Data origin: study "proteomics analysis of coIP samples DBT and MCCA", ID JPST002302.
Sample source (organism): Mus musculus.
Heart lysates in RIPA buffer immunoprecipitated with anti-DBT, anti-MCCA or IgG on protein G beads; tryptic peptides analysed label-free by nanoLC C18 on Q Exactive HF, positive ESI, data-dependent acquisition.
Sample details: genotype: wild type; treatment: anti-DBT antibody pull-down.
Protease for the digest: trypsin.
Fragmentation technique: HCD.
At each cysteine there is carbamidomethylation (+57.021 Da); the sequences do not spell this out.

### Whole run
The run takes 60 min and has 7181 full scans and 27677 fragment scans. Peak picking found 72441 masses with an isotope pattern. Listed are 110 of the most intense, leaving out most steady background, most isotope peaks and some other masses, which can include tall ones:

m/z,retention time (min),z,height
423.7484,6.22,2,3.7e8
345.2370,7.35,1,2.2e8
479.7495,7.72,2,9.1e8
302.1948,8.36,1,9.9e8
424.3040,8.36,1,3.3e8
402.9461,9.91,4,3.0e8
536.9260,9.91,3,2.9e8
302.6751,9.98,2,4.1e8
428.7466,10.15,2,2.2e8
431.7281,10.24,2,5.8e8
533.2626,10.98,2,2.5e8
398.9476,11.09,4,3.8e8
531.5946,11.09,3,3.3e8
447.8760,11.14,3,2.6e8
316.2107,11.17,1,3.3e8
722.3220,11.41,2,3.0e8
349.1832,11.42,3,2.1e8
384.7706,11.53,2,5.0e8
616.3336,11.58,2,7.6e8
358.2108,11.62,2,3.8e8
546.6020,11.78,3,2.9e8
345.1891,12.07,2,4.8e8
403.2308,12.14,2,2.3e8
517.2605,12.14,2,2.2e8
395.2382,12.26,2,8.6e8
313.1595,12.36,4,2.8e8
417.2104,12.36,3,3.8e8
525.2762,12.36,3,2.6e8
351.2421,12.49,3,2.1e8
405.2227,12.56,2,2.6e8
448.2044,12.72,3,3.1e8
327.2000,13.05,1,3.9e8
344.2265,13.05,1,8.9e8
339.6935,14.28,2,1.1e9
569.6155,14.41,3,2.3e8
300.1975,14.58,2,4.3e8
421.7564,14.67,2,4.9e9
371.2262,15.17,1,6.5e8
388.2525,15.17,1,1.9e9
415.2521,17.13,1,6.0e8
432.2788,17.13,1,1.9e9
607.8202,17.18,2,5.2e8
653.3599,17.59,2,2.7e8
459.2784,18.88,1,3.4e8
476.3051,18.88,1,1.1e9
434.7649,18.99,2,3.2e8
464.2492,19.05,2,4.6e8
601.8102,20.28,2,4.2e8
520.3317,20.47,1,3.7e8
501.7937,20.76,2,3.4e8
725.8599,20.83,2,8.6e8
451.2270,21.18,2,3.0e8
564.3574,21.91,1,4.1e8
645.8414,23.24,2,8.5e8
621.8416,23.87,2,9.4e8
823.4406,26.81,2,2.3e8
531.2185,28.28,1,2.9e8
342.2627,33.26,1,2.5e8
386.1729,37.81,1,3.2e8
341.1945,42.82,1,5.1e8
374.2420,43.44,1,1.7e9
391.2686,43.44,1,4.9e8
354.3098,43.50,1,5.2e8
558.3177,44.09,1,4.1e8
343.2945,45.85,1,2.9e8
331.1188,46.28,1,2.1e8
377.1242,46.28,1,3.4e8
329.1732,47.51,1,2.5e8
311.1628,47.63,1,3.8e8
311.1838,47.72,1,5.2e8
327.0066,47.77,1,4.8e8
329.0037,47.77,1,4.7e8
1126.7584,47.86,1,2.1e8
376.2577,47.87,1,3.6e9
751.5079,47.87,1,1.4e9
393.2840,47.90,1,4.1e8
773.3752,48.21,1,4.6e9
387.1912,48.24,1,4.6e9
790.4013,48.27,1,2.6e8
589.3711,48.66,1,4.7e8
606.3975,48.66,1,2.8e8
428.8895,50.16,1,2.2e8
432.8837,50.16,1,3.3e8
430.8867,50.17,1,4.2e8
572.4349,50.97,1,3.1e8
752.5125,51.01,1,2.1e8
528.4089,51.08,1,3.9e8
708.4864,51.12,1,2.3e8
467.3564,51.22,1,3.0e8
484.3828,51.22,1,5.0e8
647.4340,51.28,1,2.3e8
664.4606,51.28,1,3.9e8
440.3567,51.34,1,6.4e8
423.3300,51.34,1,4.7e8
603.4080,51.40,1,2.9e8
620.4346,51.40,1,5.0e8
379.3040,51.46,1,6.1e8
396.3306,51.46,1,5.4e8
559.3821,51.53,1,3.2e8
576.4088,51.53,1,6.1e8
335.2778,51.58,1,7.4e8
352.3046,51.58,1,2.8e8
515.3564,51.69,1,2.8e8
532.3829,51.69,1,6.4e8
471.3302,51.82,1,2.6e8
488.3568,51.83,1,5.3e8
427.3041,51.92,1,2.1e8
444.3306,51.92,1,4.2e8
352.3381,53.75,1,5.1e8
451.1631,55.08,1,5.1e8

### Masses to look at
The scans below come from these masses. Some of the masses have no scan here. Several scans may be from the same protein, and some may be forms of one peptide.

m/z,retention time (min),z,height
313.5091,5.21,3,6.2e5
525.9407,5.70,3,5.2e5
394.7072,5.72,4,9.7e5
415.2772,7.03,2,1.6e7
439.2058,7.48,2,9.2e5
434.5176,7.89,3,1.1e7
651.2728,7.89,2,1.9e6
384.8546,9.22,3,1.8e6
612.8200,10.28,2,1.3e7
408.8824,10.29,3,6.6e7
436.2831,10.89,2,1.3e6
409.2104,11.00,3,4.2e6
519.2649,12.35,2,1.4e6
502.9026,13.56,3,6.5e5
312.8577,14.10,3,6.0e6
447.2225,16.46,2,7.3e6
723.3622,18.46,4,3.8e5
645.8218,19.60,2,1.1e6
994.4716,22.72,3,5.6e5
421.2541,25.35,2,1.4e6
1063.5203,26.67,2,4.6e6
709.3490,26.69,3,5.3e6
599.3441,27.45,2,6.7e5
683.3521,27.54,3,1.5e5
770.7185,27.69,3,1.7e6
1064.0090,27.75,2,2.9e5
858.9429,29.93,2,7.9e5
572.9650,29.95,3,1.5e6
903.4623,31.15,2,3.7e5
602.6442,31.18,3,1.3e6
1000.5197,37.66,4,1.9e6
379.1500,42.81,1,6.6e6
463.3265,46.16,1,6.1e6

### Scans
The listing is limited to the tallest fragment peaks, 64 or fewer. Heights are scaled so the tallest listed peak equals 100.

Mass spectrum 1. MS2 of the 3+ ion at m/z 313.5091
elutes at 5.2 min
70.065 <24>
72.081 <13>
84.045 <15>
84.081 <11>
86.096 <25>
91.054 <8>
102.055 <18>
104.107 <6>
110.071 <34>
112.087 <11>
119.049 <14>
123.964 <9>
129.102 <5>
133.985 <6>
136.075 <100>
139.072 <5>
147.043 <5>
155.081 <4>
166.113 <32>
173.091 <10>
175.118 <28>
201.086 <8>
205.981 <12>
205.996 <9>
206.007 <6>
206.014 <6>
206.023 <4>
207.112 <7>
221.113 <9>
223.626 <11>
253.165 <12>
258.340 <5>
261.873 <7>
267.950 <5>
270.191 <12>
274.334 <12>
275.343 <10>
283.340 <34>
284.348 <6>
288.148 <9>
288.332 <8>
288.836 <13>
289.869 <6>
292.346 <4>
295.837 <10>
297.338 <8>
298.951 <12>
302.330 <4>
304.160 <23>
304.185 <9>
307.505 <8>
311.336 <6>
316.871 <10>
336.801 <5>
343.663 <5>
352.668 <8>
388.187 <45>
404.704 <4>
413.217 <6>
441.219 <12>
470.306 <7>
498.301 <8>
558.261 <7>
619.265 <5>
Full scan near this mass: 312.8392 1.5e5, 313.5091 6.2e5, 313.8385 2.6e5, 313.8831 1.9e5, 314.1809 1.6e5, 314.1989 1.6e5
Proposed peptide: LRVEHER, very strong
Source protein: Kinesin-1 heavy chain (Kif5b, Q61768)
Explained peaks: {"72.081": "imm V", "84.045": "imm E-H2O", "86.096": "imm L/I", "102.055": "imm E", "110.071": "imm H", "112.087": "imm R-NH3", "175.118": "y_1", "221.113": "y_3++", "253.165": "b_2-NH3", "270.191": "b_2", "304.160": "y_2", "307.505": "precursor-H2O+++", "404.704": "y_6-NH3++", "413.217": "y_6++", "441.219": "y_3", "470.306": "a_4", "498.301": "b_4"}

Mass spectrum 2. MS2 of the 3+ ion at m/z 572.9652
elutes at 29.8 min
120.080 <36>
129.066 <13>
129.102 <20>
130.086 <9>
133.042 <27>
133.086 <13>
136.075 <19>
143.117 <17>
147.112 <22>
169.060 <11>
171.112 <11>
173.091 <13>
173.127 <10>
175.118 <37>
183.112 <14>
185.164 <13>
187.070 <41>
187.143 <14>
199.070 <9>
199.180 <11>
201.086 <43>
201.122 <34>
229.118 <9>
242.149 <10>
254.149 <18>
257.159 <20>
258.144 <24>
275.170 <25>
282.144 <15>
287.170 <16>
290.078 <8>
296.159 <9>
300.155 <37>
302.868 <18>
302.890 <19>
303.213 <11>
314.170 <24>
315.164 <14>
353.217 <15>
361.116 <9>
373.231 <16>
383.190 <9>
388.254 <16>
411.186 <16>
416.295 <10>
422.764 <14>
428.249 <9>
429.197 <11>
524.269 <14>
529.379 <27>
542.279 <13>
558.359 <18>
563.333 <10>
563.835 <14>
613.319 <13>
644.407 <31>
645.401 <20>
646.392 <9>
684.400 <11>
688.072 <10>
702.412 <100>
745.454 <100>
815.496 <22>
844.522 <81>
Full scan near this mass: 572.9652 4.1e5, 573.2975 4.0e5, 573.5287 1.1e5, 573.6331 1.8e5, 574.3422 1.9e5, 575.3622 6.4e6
Proposed peptide: EVAELAECIGSGLIQK, very strong
Source protein: Long-chain-fatty-acid--CoA ligase 1 (Acsl1, P41216)
Explained peaks: {"129.102": "y_1-H2O", "130.086": "y_1-NH3", "133.042": "imm C(cam)", "147.112": "y_1", "201.122": "a_2", "229.118": "b_2", "257.159": "y_2-H2O", "258.144": "y_2-NH3", "275.170": "y_2", "282.144": "b_3-H2O", "296.159": "internal-AEL-H2O", "300.155": "b_3", "314.170": "internal-AEL", "315.164": "internal-IGSG", "361.116": "internal-AEC", "388.254": "y_3", "411.186": "b_4-H2O", "429.197": "b_4", "524.269": "b_5-H2O", "542.279": "b_5", "558.359": "y_5", "613.319": "b_6", "684.400": "y_7-H2O", "702.412": "y_7", "815.496": "y_8"}

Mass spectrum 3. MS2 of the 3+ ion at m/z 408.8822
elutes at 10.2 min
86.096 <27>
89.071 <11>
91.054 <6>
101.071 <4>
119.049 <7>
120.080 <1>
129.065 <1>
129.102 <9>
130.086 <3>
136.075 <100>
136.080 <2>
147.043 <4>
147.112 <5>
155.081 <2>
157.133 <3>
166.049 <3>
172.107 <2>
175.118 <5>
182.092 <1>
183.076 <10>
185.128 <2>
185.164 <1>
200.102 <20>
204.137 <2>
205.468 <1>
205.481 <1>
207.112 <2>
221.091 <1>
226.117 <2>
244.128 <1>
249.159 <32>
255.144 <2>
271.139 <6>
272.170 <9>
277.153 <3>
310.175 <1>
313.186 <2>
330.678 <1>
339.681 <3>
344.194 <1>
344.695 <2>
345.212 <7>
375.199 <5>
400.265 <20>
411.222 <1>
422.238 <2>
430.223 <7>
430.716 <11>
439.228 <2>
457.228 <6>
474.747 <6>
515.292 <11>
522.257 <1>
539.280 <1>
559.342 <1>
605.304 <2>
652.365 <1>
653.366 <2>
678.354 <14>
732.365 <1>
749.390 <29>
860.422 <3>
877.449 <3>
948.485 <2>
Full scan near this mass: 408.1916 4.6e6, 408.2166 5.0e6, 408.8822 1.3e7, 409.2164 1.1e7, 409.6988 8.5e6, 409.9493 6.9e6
Proposed peptide: YIAQAYDKPR, very strong
Source protein: Heat shock protein 75 kDa, mitochondrial (Trap1, Q9CQN1)
Explained peaks: {"86.096": "imm L/I", "101.071": "imm Q", "136.075": "imm Y", "157.133": "internal-IA-CO", "172.107": "internal-AQ-CO", "175.118": "y_1", "185.128": "internal-IA", "200.102": "internal-AQ", "244.128": "internal-DK", "249.159": "a_2", "255.144": "y_2-NH3", "271.139": "internal-AQA", "272.170": "y_2", "277.153": "b_2", "313.186": "internal-IAQ", "330.678": "y_5-H2O++", "339.681": "y_5++", "375.199": "y_6++", "400.265": "y_3", "430.223": "y_7-H2O++", "430.716": "y_7-NH3++", "439.228": "y_7++", "474.747": "y_8++", "515.292": "y_4", "678.354": "y_5", "732.365": "y_6-NH3", "749.390": "y_6", "860.422": "y_7-NH3", "877.449": "y_7", "948.485": "y_8"}

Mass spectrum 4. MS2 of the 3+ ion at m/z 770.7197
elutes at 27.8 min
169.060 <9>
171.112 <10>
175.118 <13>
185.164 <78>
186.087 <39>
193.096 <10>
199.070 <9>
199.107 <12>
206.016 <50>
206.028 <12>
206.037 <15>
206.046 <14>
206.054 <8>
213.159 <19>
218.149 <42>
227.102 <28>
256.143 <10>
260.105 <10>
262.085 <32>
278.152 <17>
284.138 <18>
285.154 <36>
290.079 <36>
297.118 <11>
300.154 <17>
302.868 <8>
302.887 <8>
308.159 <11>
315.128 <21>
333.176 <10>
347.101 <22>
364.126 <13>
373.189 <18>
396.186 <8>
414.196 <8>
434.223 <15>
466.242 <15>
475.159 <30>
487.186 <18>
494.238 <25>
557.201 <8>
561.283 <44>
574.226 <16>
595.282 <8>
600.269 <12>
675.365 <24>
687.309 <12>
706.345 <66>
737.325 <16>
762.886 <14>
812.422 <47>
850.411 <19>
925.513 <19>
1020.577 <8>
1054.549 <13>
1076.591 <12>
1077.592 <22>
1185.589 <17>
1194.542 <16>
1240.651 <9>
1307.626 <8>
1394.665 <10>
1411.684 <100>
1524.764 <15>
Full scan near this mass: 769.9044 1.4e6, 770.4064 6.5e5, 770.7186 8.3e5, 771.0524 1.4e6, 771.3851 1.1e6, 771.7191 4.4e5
Proposed peptide: LVCEGQVLPEMEIHLQTDAK, very strong
Source protein: Heat shock protein 75 kDa, mitochondrial (Trap1, Q9CQN1)
Explained peaks: {"185.164": "a_2", "213.159": "b_2", "218.149": "y_2", "285.154": "internal-GQV", "297.118": "internal-EGQ-H2O", "315.128": "internal-EGQ", "333.176": "y_3", "347.101": "internal-CEG", "373.189": "b_3", "414.196": "internal-EGQV", "434.223": "y_4", "475.159": "internal-CEGQ", "487.186": "internal-PEME", "600.269": "internal-PEMEI", "675.365": "y_6", "687.309": "b_6", "706.345": "y_12++", "737.325": "internal-PEMEIH", "762.886": "y_13++", "812.422": "y_7", "925.513": "y_8", "1054.549": "y_9", "1185.589": "y_10", "1394.665": "y_12-NH3", "1411.684": "y_12", "1524.764": "y_13"}

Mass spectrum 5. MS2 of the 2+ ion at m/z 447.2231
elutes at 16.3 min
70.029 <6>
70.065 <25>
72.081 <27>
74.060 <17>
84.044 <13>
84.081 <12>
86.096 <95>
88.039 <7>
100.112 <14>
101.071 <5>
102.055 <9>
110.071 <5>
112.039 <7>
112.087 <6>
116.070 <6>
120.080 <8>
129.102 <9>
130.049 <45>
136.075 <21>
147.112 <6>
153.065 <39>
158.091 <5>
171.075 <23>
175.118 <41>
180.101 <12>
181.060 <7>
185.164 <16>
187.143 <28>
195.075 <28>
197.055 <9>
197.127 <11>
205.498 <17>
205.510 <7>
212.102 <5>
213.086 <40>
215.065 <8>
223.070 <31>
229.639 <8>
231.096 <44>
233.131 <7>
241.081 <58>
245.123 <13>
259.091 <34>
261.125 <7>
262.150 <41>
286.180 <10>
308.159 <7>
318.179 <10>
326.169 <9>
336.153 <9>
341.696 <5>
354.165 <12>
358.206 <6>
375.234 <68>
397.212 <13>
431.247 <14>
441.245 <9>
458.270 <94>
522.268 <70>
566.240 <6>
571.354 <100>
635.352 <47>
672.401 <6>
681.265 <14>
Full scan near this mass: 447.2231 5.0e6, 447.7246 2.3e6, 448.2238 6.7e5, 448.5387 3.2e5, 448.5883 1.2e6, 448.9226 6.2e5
Proposed peptide: [Acetyl]-DTLM[Oxidation]ISR, strong
Explained peaks: {"74.060": "imm T", "86.096": "imm L/I", "88.039": "imm D", "112.087": "imm R-NH3", "130.049": "a_1", "158.091": "y_1-NH3", "175.118": "y_1", "231.096": "a_2", "233.131": "internal-LM[Oxidation]-CO", "241.081": "b_2-H2O", "245.123": "y_2-NH3", "259.091": "b_2", "261.125": "internal-LM[Oxidation]", "262.150": "y_2", "286.180": "y_5-CH4SO++", "318.179": "y_5++", "354.165": "b_3-H2O", "358.206": "y_3-NH3", "375.234": "y_3", "458.270": "y_4-CH4SO", "522.268": "y_4", "571.354": "y_5-CH4SO", "635.352": "y_5", "672.401": "y_6-CH4SO"}

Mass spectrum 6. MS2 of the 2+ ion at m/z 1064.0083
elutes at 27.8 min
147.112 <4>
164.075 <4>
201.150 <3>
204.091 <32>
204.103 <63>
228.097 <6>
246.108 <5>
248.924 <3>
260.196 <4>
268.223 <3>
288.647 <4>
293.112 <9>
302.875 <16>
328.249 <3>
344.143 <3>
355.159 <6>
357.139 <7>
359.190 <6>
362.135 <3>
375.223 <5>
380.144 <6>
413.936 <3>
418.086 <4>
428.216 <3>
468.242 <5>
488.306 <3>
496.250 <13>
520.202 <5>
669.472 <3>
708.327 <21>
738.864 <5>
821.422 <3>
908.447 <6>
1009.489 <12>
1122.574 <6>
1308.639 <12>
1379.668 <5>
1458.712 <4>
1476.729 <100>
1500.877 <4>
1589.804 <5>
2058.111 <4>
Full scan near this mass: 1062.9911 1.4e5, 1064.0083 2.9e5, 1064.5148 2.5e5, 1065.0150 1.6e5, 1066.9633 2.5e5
Proposed peptide: YESSALPAGQ[Deamidated]LTSLPDYASR, very strong
Source protein: Heat shock protein 75 kDa, mitochondrial (Trap1, Q9CQN1)
Explained peaks: {"228.097": "internal-SSA-H2O", "246.108": "internal-SSA", "293.112": "b_2", "355.159": "internal-PAGQ[Deamidated]", "359.190": "internal-SSAL", "362.135": "b_3-H2O", "380.144": "b_3", "468.242": "internal-PAGQ[Deamidated]L", "496.250": "y_4", "520.202": "b_5-H2O", "708.327": "y_6", "738.864": "y_14++", "908.447": "y_8", "1009.489": "y_9", "1122.574": "y_10", "1308.639": "y_12", "1379.668": "y_13", "1458.712": "y_14-H2O", "1476.729": "y_14", "1589.804": "y_15"}

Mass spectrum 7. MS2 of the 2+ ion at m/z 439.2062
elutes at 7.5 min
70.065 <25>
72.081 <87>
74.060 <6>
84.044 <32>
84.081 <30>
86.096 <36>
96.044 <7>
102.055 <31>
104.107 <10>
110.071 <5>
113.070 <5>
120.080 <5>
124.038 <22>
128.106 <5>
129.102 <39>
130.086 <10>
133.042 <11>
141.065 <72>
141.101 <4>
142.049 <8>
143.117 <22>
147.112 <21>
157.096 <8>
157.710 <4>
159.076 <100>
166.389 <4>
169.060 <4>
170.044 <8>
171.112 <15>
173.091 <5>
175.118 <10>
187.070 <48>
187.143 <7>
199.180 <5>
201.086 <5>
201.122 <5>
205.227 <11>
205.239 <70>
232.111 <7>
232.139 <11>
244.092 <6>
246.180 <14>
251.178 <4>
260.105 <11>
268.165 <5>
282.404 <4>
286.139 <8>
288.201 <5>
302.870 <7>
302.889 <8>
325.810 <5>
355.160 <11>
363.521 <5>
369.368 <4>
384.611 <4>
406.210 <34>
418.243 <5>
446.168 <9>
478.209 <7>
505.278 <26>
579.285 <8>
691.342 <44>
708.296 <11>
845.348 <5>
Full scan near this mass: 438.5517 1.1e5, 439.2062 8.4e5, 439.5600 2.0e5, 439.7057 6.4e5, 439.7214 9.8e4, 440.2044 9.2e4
Proposed peptide: GEGEVCVK, very strong
Source protein: Long-chain-fatty-acid--CoA ligase 1 (Acsl1, P41216)
Explained peaks: {"72.081": "imm V", "84.044": "imm E-H2O", "84.081": "imm K-NH3", "102.055": "imm E", "129.102": "y_1-H2O", "130.086": "y_1-NH3", "133.042": "imm C(cam)", "147.112": "y_1", "159.076": "a_2", "169.060": "b_2-H2O", "187.070": "b_2", "244.092": "b_3", "246.180": "y_2", "286.139": "internal-GEV", "406.210": "y_3", "446.168": "internal-GEVC", "505.278": "y_4", "691.342": "y_6"}

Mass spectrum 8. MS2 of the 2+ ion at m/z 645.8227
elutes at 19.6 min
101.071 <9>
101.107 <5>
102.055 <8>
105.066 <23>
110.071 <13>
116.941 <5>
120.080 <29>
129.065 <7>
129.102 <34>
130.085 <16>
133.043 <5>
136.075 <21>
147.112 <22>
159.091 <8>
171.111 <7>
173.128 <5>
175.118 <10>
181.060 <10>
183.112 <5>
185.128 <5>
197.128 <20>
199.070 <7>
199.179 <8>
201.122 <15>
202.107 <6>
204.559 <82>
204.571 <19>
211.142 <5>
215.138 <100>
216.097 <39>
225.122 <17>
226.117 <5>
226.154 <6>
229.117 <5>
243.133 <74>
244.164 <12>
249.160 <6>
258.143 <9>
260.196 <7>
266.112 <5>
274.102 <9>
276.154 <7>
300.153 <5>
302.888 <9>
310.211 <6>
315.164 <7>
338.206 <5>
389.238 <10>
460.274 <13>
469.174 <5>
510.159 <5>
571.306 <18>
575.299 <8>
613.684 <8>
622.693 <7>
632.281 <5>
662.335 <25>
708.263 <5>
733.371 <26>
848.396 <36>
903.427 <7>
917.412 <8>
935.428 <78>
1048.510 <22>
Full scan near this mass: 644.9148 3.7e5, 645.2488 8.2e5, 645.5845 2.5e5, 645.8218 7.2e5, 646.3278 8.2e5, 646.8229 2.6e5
Proposed peptide: ELISN[Deamidated]ASDALEK, very strong
Source protein: Heat shock protein 75 kDa, mitochondrial (Trap1, Q9CQN1)
Explained peaks: {"101.107": "imm K", "102.055": "a_1", "129.102": "y_1-H2O", "130.085": "y_1-NH3", "147.112": "y_1", "173.128": "internal-IS-CO", "183.112": "internal-IS-H2O", "185.128": "internal-AL", "201.122": "internal-IS", "215.138": "a_2", "225.122": "b_2-H2O", "243.133": "b_2", "258.143": "y_2-H2O", "274.102": "internal-SN[Deamidated]A", "276.154": "y_2", "300.153": "internal-DAL", "338.206": "b_3-H2O", "389.238": "y_3", "460.274": "y_4", "575.299": "y_5", "662.335": "y_6", "733.371": "y_7", "848.396": "y_8", "917.412": "y_9-H2O", "935.428": "y_9", "1048.510": "y_10"}

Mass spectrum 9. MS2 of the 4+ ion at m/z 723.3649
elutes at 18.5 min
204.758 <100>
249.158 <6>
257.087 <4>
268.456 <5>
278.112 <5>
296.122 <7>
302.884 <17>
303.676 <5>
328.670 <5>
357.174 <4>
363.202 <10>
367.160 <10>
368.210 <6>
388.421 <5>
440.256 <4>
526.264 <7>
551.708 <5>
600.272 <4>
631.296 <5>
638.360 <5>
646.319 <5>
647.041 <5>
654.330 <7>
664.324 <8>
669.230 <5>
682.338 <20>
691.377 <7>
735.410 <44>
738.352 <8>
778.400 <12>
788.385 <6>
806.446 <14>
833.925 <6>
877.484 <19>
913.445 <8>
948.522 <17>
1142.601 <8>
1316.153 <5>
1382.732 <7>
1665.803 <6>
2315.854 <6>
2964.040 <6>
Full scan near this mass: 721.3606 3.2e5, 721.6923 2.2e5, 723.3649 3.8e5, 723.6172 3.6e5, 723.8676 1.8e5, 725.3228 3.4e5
Proposed peptide: EPSAPSIPPPAYQSSPAAGHAAAPPTPAPR, strong
Source protein: Programmed cell death 6-interacting protein (Pdcd6ip, Q9WU78)
Explained peaks: {"296.122": "b_3-H2O", "363.202": "internal-PPPA", "367.160": "b_4-H2O", "368.210": "y_7++", "440.256": "y_4", "526.264": "internal-PPPAY", "638.360": "y_6", "664.324": "b_7-H2O", "682.338": "b_7", "691.377": "y_15++", "735.410": "y_7", "778.400": "y_17++", "806.446": "y_8", "833.925": "y_18-NH3++", "877.484": "y_9", "948.522": "y_10", "1142.601": "y_12"}

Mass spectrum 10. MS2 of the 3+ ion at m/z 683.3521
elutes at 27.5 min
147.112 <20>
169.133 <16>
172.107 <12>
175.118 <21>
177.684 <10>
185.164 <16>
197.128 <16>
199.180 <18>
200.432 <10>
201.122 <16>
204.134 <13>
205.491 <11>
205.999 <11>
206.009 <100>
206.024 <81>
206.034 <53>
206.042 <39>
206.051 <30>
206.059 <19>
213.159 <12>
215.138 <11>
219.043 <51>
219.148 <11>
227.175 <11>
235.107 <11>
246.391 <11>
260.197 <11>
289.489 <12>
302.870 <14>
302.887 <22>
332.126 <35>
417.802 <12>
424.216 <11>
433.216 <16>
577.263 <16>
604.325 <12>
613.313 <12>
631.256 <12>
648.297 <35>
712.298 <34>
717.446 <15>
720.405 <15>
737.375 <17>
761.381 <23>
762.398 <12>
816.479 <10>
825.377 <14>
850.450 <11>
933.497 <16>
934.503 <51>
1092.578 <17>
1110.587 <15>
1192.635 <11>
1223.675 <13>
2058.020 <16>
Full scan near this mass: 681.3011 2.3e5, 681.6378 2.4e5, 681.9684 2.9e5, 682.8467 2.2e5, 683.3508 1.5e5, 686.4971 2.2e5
Proposed peptide: LLVEHQGVSFLLAEM[Dioxidation]AMK, very weak or LLVEHQGVSFLLAEMAM[Dioxidation]K, very weak
Source protein: Medium-chain specific acyl-CoA dehydrogenase, mitochondrial (Acadm, P45952), if the peptide is right
Explained peaks, taking the likeliest candidate: {"147.112": "y_1", "199.180": "a_2", "227.175": "b_2", "712.298": "y_6", "720.405": "b_6", "825.377": "y_7", "850.450": "b_15++", "1092.578": "b_10-H2O", "1110.587": "b_10", "1223.675": "b_11"}

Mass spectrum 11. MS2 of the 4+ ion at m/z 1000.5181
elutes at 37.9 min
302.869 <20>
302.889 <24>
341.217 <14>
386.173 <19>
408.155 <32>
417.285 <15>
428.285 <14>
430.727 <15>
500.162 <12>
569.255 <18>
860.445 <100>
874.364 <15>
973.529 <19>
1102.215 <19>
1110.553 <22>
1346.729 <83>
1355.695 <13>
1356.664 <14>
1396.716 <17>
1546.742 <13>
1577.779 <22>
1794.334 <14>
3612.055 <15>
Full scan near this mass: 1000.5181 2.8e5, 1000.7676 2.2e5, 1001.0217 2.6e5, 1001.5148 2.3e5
Proposed peptide: no peptide assigned

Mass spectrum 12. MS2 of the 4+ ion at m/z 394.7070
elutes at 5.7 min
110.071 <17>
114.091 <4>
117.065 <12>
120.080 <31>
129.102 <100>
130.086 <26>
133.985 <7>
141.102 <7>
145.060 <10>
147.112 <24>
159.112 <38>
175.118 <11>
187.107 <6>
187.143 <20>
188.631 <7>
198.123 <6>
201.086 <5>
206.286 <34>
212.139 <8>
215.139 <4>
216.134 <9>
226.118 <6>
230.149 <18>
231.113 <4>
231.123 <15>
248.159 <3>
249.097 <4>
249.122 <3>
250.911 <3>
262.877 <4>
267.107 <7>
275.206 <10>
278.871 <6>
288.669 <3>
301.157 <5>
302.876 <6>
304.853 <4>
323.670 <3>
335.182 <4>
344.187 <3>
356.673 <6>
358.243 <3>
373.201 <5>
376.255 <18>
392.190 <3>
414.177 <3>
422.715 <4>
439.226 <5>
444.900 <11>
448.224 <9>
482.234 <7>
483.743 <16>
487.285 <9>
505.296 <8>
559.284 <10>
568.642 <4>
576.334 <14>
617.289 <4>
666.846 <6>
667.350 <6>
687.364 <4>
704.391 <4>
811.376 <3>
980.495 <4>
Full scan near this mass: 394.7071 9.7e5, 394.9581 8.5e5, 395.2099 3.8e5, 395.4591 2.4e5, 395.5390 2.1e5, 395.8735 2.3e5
Proposed peptide: GSVSKHEFQAETKK, very strong
Source protein: Heat shock protein 75 kDa, mitochondrial (Trap1, Q9CQN1)
Explained peaks: {"110.071": "imm H", "117.065": "a_2", "120.080": "imm F", "129.102": "y_1-H2O", "130.086": "y_1-NH3", "145.060": "b_2", "147.112": "y_1", "188.631": "y_3++", "216.134": "a_3", "226.118": "b_3-H2O", "275.206": "y_2", "288.669": "y_5++", "344.187": "y_6-NH3++", "358.243": "y_3-H2O", "376.255": "y_3", "414.177": "internal-HEF", "444.900": "y_11+++", "482.234": "internal-SKHE", "487.285": "y_4-H2O", "505.296": "y_4", "559.284": "y_9++", "576.334": "y_5", "666.846": "y_11++", "667.350": "y_11++ isotope", "687.364": "y_6-NH3", "704.391": "y_6", "980.495": "y_8"}

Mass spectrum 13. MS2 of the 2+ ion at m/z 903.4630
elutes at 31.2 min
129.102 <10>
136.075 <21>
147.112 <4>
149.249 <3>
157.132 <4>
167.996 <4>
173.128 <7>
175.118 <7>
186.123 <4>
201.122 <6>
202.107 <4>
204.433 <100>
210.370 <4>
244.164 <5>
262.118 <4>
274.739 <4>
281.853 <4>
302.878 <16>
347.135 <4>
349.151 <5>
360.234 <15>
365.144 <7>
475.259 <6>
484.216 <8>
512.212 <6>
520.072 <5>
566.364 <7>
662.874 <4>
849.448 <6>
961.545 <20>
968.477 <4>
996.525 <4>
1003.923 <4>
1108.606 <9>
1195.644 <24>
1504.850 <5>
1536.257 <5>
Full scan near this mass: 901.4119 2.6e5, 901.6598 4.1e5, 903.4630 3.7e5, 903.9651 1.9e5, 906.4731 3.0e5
Proposed peptide: YSNFVSFPLYLN[Deamidated]GKR, very strong
Source protein: Heat shock protein 75 kDa, mitochondrial (Trap1, Q9CQN1)
Explained peaks: {"136.075": "imm Y", "175.118": "y_1", "347.135": "b_3-H2O", "349.151": "internal-SNF", "360.234": "y_3", "365.144": "b_3", "475.259": "y_4", "484.216": "a_4", "512.212": "b_4", "961.545": "y_8", "1108.606": "y_9", "1195.644": "y_10"}

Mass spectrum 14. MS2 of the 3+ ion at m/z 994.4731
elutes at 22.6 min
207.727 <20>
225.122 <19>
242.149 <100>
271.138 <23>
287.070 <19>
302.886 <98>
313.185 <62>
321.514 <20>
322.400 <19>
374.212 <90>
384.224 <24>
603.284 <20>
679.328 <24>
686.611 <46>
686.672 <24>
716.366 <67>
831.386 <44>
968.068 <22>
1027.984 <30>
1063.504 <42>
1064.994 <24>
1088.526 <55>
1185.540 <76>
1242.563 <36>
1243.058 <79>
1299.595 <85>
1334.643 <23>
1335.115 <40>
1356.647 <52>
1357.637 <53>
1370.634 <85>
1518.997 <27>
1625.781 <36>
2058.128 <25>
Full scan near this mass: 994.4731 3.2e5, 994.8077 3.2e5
Proposed peptide: LQAALDN[Deamidated]EAGGRPAMEPGNGSLDLGGDAAGR, strong
Source protein: Heterogeneous nuclear ribonucleoprotein U (Hnrnpu, Q8VEK3)
Explained peaks: {"225.122": "b_2-NH3", "242.149": "b_2", "271.138": "internal-QAA", "313.185": "b_3", "374.212": "y_4", "384.224": "b_4", "603.284": "y_7", "716.366": "y_8", "831.386": "y_9", "1027.984": "y_22++", "1063.504": "y_23++", "1088.526": "y_12", "1185.540": "y_25++", "1242.563": "y_14-NH3", "1243.058": "y_26++", "1299.595": "y_27++", "1335.115": "y_28++", "1356.647": "y_15", "1370.634": "y_29++"}

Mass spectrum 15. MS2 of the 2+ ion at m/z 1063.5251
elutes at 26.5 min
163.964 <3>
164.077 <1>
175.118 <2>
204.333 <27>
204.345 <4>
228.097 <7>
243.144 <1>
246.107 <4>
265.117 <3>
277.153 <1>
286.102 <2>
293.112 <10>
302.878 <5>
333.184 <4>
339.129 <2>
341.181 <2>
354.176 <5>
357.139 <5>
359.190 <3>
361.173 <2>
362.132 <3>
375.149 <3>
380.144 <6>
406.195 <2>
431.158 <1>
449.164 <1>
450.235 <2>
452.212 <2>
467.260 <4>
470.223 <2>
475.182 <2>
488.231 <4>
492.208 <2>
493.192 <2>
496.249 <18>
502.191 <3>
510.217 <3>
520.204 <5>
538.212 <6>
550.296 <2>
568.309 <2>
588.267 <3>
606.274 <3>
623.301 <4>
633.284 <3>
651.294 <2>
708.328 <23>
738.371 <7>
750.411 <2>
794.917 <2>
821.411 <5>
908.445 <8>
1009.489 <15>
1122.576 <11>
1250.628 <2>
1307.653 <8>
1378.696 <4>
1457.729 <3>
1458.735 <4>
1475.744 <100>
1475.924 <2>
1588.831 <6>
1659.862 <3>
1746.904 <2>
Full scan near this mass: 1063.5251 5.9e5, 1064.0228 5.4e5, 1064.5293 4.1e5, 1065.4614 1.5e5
Relative to scan 6, this peptide measures about 0.97 Da lighter. The peaks in common include scan 6's b_2, b_3, y_4, y_6, y_8, y_9 and y_10. Moved by the same mass, divided by the ion's charge: that scan's y_12 to 1307.653, y_13 to 1378.696, y_14 to 1475.744, y_14++ to 738.371, y_15 to 1588.831.
Proposed peptide: YESSALPAGQLTSLPDYASR, very strong
Source protein: Heat shock protein 75 kDa, mitochondrial (Trap1, Q9CQN1)
Explained peaks: {"175.118": "y_1", "228.097": "internal-SSA-H2O", "246.107": "internal-SSA", "265.117": "a_2", "293.112": "b_2", "333.184": "y_3", "354.176": "internal-PAGQ", "359.190": "internal-SSAL", "362.132": "b_3-H2O", "375.149": "internal-ESSA", "380.144": "b_3", "449.164": "b_4-H2O", "467.260": "internal-PAGQL", "496.249": "y_4", "510.217": "a_5", "520.204": "b_5-H2O", "538.212": "b_5", "568.309": "internal-PAGQLT", "623.301": "a_6", "633.284": "b_6-H2O", "651.294": "b_6", "708.328": "y_6", "738.371": "y_14++", "794.917": "y_15++", "821.411": "y_7", "908.445": "y_8", "1009.489": "y_9", "1122.576": "y_10", "1250.628": "y_11", "1307.653": "y_12", "1378.696": "y_13", "1457.729": "y_14-H2O", "1458.735": "y_14-H2O isotope", "1475.744": "y_14", "1588.831": "y_15", "1659.862": "y_16", "1746.904": "y_17"}

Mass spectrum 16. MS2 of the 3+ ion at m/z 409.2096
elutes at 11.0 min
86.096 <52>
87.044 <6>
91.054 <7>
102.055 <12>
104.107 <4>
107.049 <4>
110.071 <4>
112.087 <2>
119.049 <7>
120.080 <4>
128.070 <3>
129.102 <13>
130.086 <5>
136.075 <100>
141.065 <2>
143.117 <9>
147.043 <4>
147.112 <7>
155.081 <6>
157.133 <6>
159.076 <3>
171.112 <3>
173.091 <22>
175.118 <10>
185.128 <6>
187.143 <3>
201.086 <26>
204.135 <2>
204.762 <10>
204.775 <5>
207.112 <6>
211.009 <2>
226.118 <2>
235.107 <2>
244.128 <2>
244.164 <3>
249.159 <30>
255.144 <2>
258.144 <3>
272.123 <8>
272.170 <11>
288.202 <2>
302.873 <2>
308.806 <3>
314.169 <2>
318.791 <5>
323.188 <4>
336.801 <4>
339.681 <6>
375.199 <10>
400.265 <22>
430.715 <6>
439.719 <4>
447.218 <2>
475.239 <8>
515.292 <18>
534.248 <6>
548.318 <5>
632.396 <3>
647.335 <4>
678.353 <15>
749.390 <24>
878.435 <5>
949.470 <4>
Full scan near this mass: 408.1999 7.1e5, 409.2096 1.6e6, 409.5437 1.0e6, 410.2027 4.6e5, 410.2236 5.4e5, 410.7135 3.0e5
Relative to scan 3, this peptide measures about 0.98 Da heavier. Shared peaks include that scan's y_1, y_2, y_3, y_4, y_5, y_5++, y_6 and y_6++. Moved by the same mass, divided by the ion's charge: scan 3's y_7 to 878.435, y_7++ to 439.719, y_8 to 949.470, y_8++ to 475.239.
Proposed peptide: YIAQ[Deamidated]AYDKPR, very strong
Source protein: Heat shock protein 75 kDa, mitochondrial (Trap1, Q9CQN1)
Explained peaks: {"86.096": "imm L/I", "112.087": "imm R-NH3", "136.075": "imm Y", "157.133": "internal-IA-CO", "173.091": "internal-AQ[Deamidated]-CO", "175.118": "y_1", "185.128": "internal-IA", "201.086": "internal-AQ[Deamidated]", "207.112": "internal-AY-CO", "235.107": "internal-AY", "244.128": "internal-DK", "249.159": "a_2", "255.144": "y_2-NH3", "272.123": "internal-AQ[Deamidated]A", "272.170": "y_2", "314.169": "internal-IAQ[Deamidated]", "339.681": "y_5++", "375.199": "y_6++", "400.265": "y_3", "430.715": "y_7-H2O++", "439.719": "y_7++", "475.239": "y_8++", "515.292": "y_4", "678.353": "y_5", "749.390": "y_6", "878.435": "y_7", "949.470": "y_8"}

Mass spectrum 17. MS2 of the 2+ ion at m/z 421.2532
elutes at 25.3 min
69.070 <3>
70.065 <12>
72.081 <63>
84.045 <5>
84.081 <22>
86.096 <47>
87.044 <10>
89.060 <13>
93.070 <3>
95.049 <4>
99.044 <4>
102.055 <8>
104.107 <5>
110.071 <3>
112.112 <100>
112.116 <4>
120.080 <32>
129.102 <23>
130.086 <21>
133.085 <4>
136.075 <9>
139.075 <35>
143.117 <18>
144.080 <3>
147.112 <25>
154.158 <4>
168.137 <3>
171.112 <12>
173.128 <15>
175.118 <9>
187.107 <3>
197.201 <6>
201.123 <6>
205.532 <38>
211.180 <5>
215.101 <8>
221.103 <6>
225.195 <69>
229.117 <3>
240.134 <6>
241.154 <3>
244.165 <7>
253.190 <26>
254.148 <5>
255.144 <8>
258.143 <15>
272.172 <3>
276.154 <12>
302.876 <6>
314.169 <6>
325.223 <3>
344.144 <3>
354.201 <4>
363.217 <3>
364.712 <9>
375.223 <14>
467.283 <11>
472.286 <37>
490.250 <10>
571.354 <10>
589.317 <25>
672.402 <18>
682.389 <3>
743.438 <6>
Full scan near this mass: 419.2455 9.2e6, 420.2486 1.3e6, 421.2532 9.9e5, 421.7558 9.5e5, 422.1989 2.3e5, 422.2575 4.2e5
Proposed peptide: [Delta:H(2)C(2)]-ILVDVEK, strong
Source protein: Glycogen phosphorylase, brain form (Pygb, Q8CI94)
Explained peaks: {"72.081": "imm V", "84.045": "imm E-H2O", "84.081": "imm K-NH3", "86.096": "imm L/I", "102.055": "imm E", "112.112": "a_1", "129.102": "y_1-H2O", "130.086": "y_1-NH3", "147.112": "y_1", "187.107": "internal-VD-CO", "201.123": "internal-VE-CO", "215.101": "internal-VD", "225.195": "a_2", "229.117": "internal-VE", "253.190": "b_2", "258.143": "y_2-H2O", "276.154": "y_2", "314.169": "internal-VDV", "344.144": "internal-DVE", "375.223": "y_3", "467.283": "b_4", "490.250": "y_4", "589.317": "y_5"}

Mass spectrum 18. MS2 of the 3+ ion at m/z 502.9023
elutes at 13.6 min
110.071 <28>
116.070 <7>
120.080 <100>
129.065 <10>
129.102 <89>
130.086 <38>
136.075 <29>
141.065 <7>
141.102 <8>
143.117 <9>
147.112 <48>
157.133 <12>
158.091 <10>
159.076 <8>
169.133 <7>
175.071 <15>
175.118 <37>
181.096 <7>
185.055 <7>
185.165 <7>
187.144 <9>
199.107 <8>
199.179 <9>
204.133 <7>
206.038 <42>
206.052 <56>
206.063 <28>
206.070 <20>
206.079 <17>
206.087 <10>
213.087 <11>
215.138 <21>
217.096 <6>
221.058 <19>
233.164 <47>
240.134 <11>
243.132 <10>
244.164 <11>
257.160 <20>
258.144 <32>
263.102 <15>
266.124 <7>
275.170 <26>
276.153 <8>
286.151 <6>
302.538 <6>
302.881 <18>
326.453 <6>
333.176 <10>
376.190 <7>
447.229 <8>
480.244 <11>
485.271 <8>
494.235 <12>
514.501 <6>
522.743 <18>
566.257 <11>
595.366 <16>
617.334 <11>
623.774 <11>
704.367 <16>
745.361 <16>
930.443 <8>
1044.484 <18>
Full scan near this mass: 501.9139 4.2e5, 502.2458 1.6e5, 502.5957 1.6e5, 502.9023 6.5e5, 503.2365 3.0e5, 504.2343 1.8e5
Proposed peptide: IFDSGGGGAHQFGEK, very strong
Source protein: E3 ubiquitin-protein ligase NHLRC1 (Nhlrc1, Q8BR37)
Explained peaks: {"110.071": "imm H", "120.080": "imm F", "129.102": "y_1-H2O", "130.086": "y_1-NH3", "147.112": "y_1", "233.164": "a_2", "258.144": "y_2-H2O", "266.124": "internal-GAH", "276.153": "y_2", "333.176": "y_3", "376.190": "b_3", "480.244": "y_4", "494.235": "y_10++", "522.743": "y_11++", "566.257": "y_12++", "623.774": "y_13++", "745.361": "y_6", "930.443": "y_9", "1044.484": "y_11"}

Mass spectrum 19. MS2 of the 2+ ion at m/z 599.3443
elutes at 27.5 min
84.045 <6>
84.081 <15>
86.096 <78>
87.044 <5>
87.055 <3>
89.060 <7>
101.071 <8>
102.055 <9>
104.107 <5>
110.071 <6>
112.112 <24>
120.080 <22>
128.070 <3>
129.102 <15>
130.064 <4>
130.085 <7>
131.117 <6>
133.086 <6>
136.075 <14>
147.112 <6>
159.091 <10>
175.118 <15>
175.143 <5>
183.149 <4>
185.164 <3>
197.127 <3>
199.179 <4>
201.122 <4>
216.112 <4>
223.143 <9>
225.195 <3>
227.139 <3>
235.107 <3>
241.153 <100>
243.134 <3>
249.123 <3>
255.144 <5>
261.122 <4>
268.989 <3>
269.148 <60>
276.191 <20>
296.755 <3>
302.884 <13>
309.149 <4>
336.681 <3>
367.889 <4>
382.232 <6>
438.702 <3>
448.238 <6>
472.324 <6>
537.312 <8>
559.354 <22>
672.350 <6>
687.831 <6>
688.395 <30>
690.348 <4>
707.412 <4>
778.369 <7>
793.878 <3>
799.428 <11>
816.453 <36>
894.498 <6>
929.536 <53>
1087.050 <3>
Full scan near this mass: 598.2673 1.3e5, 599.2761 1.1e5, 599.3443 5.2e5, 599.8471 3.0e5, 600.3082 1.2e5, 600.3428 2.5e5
Proposed peptide: [Delta:H(2)C(2)]-ELLQESALIR, strong
Source protein: Heat shock protein 75 kDa, mitochondrial (Trap1, Q9CQN1)
Explained peaks: {"84.045": "imm E-H2O", "86.096": "imm L/I", "101.071": "imm Q", "102.055": "imm E", "128.070": "a_1", "175.118": "y_1", "241.153": "a_2", "269.148": "b_2", "382.232": "b_3", "472.324": "y_4", "559.354": "y_5", "688.395": "y_6", "799.428": "y_7-NH3", "816.453": "y_7", "929.536": "y_8"}

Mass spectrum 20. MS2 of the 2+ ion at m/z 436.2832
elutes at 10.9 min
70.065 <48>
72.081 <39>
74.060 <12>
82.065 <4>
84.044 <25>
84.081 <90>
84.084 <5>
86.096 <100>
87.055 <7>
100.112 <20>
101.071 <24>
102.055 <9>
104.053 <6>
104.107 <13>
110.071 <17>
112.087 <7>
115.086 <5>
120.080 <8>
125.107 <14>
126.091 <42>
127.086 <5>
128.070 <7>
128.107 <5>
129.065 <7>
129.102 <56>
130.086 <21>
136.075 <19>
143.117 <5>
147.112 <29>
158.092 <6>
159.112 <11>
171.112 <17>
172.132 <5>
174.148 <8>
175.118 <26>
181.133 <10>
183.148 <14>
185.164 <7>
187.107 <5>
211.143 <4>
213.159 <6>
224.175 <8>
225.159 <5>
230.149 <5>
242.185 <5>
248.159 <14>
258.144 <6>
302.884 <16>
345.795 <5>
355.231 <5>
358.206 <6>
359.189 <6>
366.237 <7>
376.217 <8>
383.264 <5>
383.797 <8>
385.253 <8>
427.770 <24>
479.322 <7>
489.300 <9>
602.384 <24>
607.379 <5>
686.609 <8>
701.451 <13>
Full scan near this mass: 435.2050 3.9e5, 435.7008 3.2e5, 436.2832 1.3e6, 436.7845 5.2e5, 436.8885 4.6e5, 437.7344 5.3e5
Proposed peptide: [Acetyl]-KVLIQTK, strong
Source protein: Heat shock protein 75 kDa, mitochondrial (Trap1, Q9CQN1)
Explained peaks: {"72.081": "imm V", "74.060": "imm T", "84.044": "imm Q-NH3", "84.081": "imm K-NH3", "86.096": "imm L/I", "101.071": "imm Q", "129.102": "y_1-H2O", "130.086": "y_1-NH3", "143.117": "a_1", "147.112": "y_1", "171.112": "b_1", "230.149": "y_2-H2O", "242.185": "a_2", "248.159": "y_2", "355.231": "internal-LIQ", "358.206": "y_3-H2O", "359.189": "y_3-NH3", "366.237": "b_3-NH3", "376.217": "y_3", "383.264": "b_3", "427.770": "precursor-NH3++", "479.322": "b_4-NH3", "489.300": "y_4", "602.384": "y_5", "607.379": "b_5-NH3", "701.451": "y_6"}

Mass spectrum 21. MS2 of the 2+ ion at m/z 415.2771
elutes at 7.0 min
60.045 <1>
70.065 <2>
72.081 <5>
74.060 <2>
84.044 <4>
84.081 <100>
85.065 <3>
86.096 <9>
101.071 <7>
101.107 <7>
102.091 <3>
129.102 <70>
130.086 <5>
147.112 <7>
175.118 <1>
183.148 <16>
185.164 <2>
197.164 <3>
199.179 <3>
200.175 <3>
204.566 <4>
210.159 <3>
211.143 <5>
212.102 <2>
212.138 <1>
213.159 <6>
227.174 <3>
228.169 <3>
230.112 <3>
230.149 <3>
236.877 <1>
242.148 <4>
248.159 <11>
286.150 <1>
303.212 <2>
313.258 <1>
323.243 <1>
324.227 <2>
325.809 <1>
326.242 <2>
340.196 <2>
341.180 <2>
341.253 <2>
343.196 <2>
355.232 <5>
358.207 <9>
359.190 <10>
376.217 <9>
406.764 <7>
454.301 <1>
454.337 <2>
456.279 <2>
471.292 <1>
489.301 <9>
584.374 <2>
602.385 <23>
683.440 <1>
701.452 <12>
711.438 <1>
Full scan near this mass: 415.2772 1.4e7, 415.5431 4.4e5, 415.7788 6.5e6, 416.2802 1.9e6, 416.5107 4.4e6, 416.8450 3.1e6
Against scan 20, the neutral mass is about 42.01 Da lighter. The peaks in common include that scan's y_1, y_2, y_3, y_4, y_5 and y_6. Moved by the same mass: scan 20's b_3 to 341.253.
Proposed peptide: KVLIQTK, very strong
Source protein: Heat shock protein 75 kDa, mitochondrial (Trap1, Q9CQN1)
Explained peaks: {"72.081": "imm V", "74.060": "imm T", "84.044": "imm Q-NH3", "84.081": "imm K-NH3", "86.096": "imm L/I", "101.071": "imm Q", "101.107": "a_1", "129.102": "y_1-H2O", "130.086": "y_1-NH3", "147.112": "y_1", "200.175": "a_2", "210.159": "b_2-H2O", "211.143": "b_2-NH3", "228.169": "b_2", "230.149": "y_2-H2O", "248.159": "y_2", "313.258": "a_3", "323.243": "b_3-H2O", "324.227": "b_3-NH3", "326.242": "internal-VLI", "341.253": "b_3", "343.196": "internal-IQT", "355.232": "internal-LIQ", "358.207": "y_3-H2O", "359.190": "y_3-NH3", "376.217": "y_3", "406.764": "precursor-NH3++", "454.301": "internal-VLIQ", "454.337": "b_4", "456.279": "internal-LIQT", "471.292": "y_4-H2O", "489.301": "y_4", "584.374": "y_5-H2O", "602.385": "y_5", "683.440": "b_6", "701.452": "y_6"}

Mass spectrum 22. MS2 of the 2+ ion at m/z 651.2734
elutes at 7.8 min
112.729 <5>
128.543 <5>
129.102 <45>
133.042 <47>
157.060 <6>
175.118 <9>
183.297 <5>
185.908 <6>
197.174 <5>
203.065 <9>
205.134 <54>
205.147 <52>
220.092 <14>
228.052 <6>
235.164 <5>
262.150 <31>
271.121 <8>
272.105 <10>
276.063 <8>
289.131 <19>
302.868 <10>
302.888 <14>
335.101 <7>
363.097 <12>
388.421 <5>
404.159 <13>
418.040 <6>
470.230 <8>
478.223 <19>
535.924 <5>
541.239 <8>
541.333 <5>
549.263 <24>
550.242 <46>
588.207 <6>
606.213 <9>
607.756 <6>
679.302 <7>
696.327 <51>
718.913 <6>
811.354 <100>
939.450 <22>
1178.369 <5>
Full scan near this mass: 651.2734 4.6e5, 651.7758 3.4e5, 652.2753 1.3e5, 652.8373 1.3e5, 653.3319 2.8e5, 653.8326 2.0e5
Proposed peptide: SDCKDFASESR, very strong
Source protein: Heat shock protein 75 kDa, mitochondrial (Trap1, Q9CQN1)
Explained peaks: {"133.042": "imm C(cam)", "175.118": "y_1", "203.065": "b_2", "262.150": "y_2", "276.063": "internal-DC", "289.131": "internal-CK", "335.101": "a_3", "363.097": "b_3", "404.159": "internal-DCK", "470.230": "y_8++", "478.223": "y_4", "541.239": "y_9-H2O++", "549.263": "y_5", "550.242": "y_9++", "588.207": "b_5-H2O", "606.213": "b_5", "607.756": "y_10++", "679.302": "y_6-NH3", "696.327": "y_6", "811.354": "y_7", "939.450": "y_8"}

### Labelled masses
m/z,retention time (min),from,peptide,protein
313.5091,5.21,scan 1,LRVEHER,Kif5b
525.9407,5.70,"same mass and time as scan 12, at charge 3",GSVSKHEFQAETKK,Trap1
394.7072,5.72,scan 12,GSVSKHEFQAETKK,Trap1
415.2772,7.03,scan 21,KVLIQTK,Trap1
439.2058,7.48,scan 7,GEGEVCVK,Acsl1
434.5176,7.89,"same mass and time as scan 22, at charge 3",SDCKDFASESR,Trap1
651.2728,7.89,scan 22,SDCKDFASESR,Trap1
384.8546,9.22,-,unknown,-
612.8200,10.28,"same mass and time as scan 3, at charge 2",YIAQAYDKPR,Trap1
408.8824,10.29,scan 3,YIAQAYDKPR,Trap1
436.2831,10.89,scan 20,[Acetyl]-KVLIQTK,Trap1
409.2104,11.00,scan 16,YIAQ[Deamidated]AYDKPR,Trap1
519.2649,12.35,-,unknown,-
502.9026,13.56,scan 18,IFDSGGGGAHQFGEK,Nhlrc1
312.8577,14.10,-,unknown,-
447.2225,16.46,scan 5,[Acetyl]-DTLM[Oxidation]ISR,-
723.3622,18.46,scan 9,EPSAPSIPPPAYQSSPAAGHAAAPPTPAPR,Pdcd6ip
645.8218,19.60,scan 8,ELISN[Deamidated]ASDALEK,Trap1
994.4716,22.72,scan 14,LQAALDN[Deamidated]EAGGRPAMEPGNGSLDLGGDAAGR,Hnrnpu
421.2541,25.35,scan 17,[Delta:H(2)C(2)]-ILVDVEK,Pygb
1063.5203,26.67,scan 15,YESSALPAGQLTSLPDYASR,Trap1
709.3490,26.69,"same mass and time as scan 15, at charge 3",YESSALPAGQLTSLPDYASR,Trap1
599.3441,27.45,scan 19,[Delta:H(2)C(2)]-ELLQESALIR,Trap1
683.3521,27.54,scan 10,LLVEHQGVSFLLAEM[Dioxidation]AMK (only a guess),"Acadm, if the peptide is right"
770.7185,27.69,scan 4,LVCEGQVLPEMEIHLQTDAK,Trap1
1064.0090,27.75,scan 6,YESSALPAGQ[Deamidated]LTSLPDYASR,Trap1
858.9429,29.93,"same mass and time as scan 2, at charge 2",EVAELAECIGSGLIQK,Acsl1
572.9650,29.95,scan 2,EVAELAECIGSGLIQK,Acsl1
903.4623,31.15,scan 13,YSNFVSFPLYLN[Deamidated]GKR,Trap1
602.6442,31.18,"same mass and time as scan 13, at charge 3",YSNFVSFPLYLN[Deamidated]GKR,Trap1
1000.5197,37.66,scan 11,unknown,-
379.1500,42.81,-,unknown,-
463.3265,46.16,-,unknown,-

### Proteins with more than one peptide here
- Scans 2 and 7: 2 peptides of Long-chain-fatty-acid--CoA ligase 1 (Acsl1, P41216). These scans cover residues 126-141 and 505-512 of its 699 residues.
- Scans 3, 4, 6, 8, 12, 13, 15, 16, 19, 20, 21 and 22: 9 peptides of Heat shock protein 75 kDa, mitochondrial (Trap1, Q9CQN1). These scans cover residues 85-98, 117-128, 133-152, 261-271, 279-293, 319-328, 371-377, 405-414 and 472-491 of its 706 residues.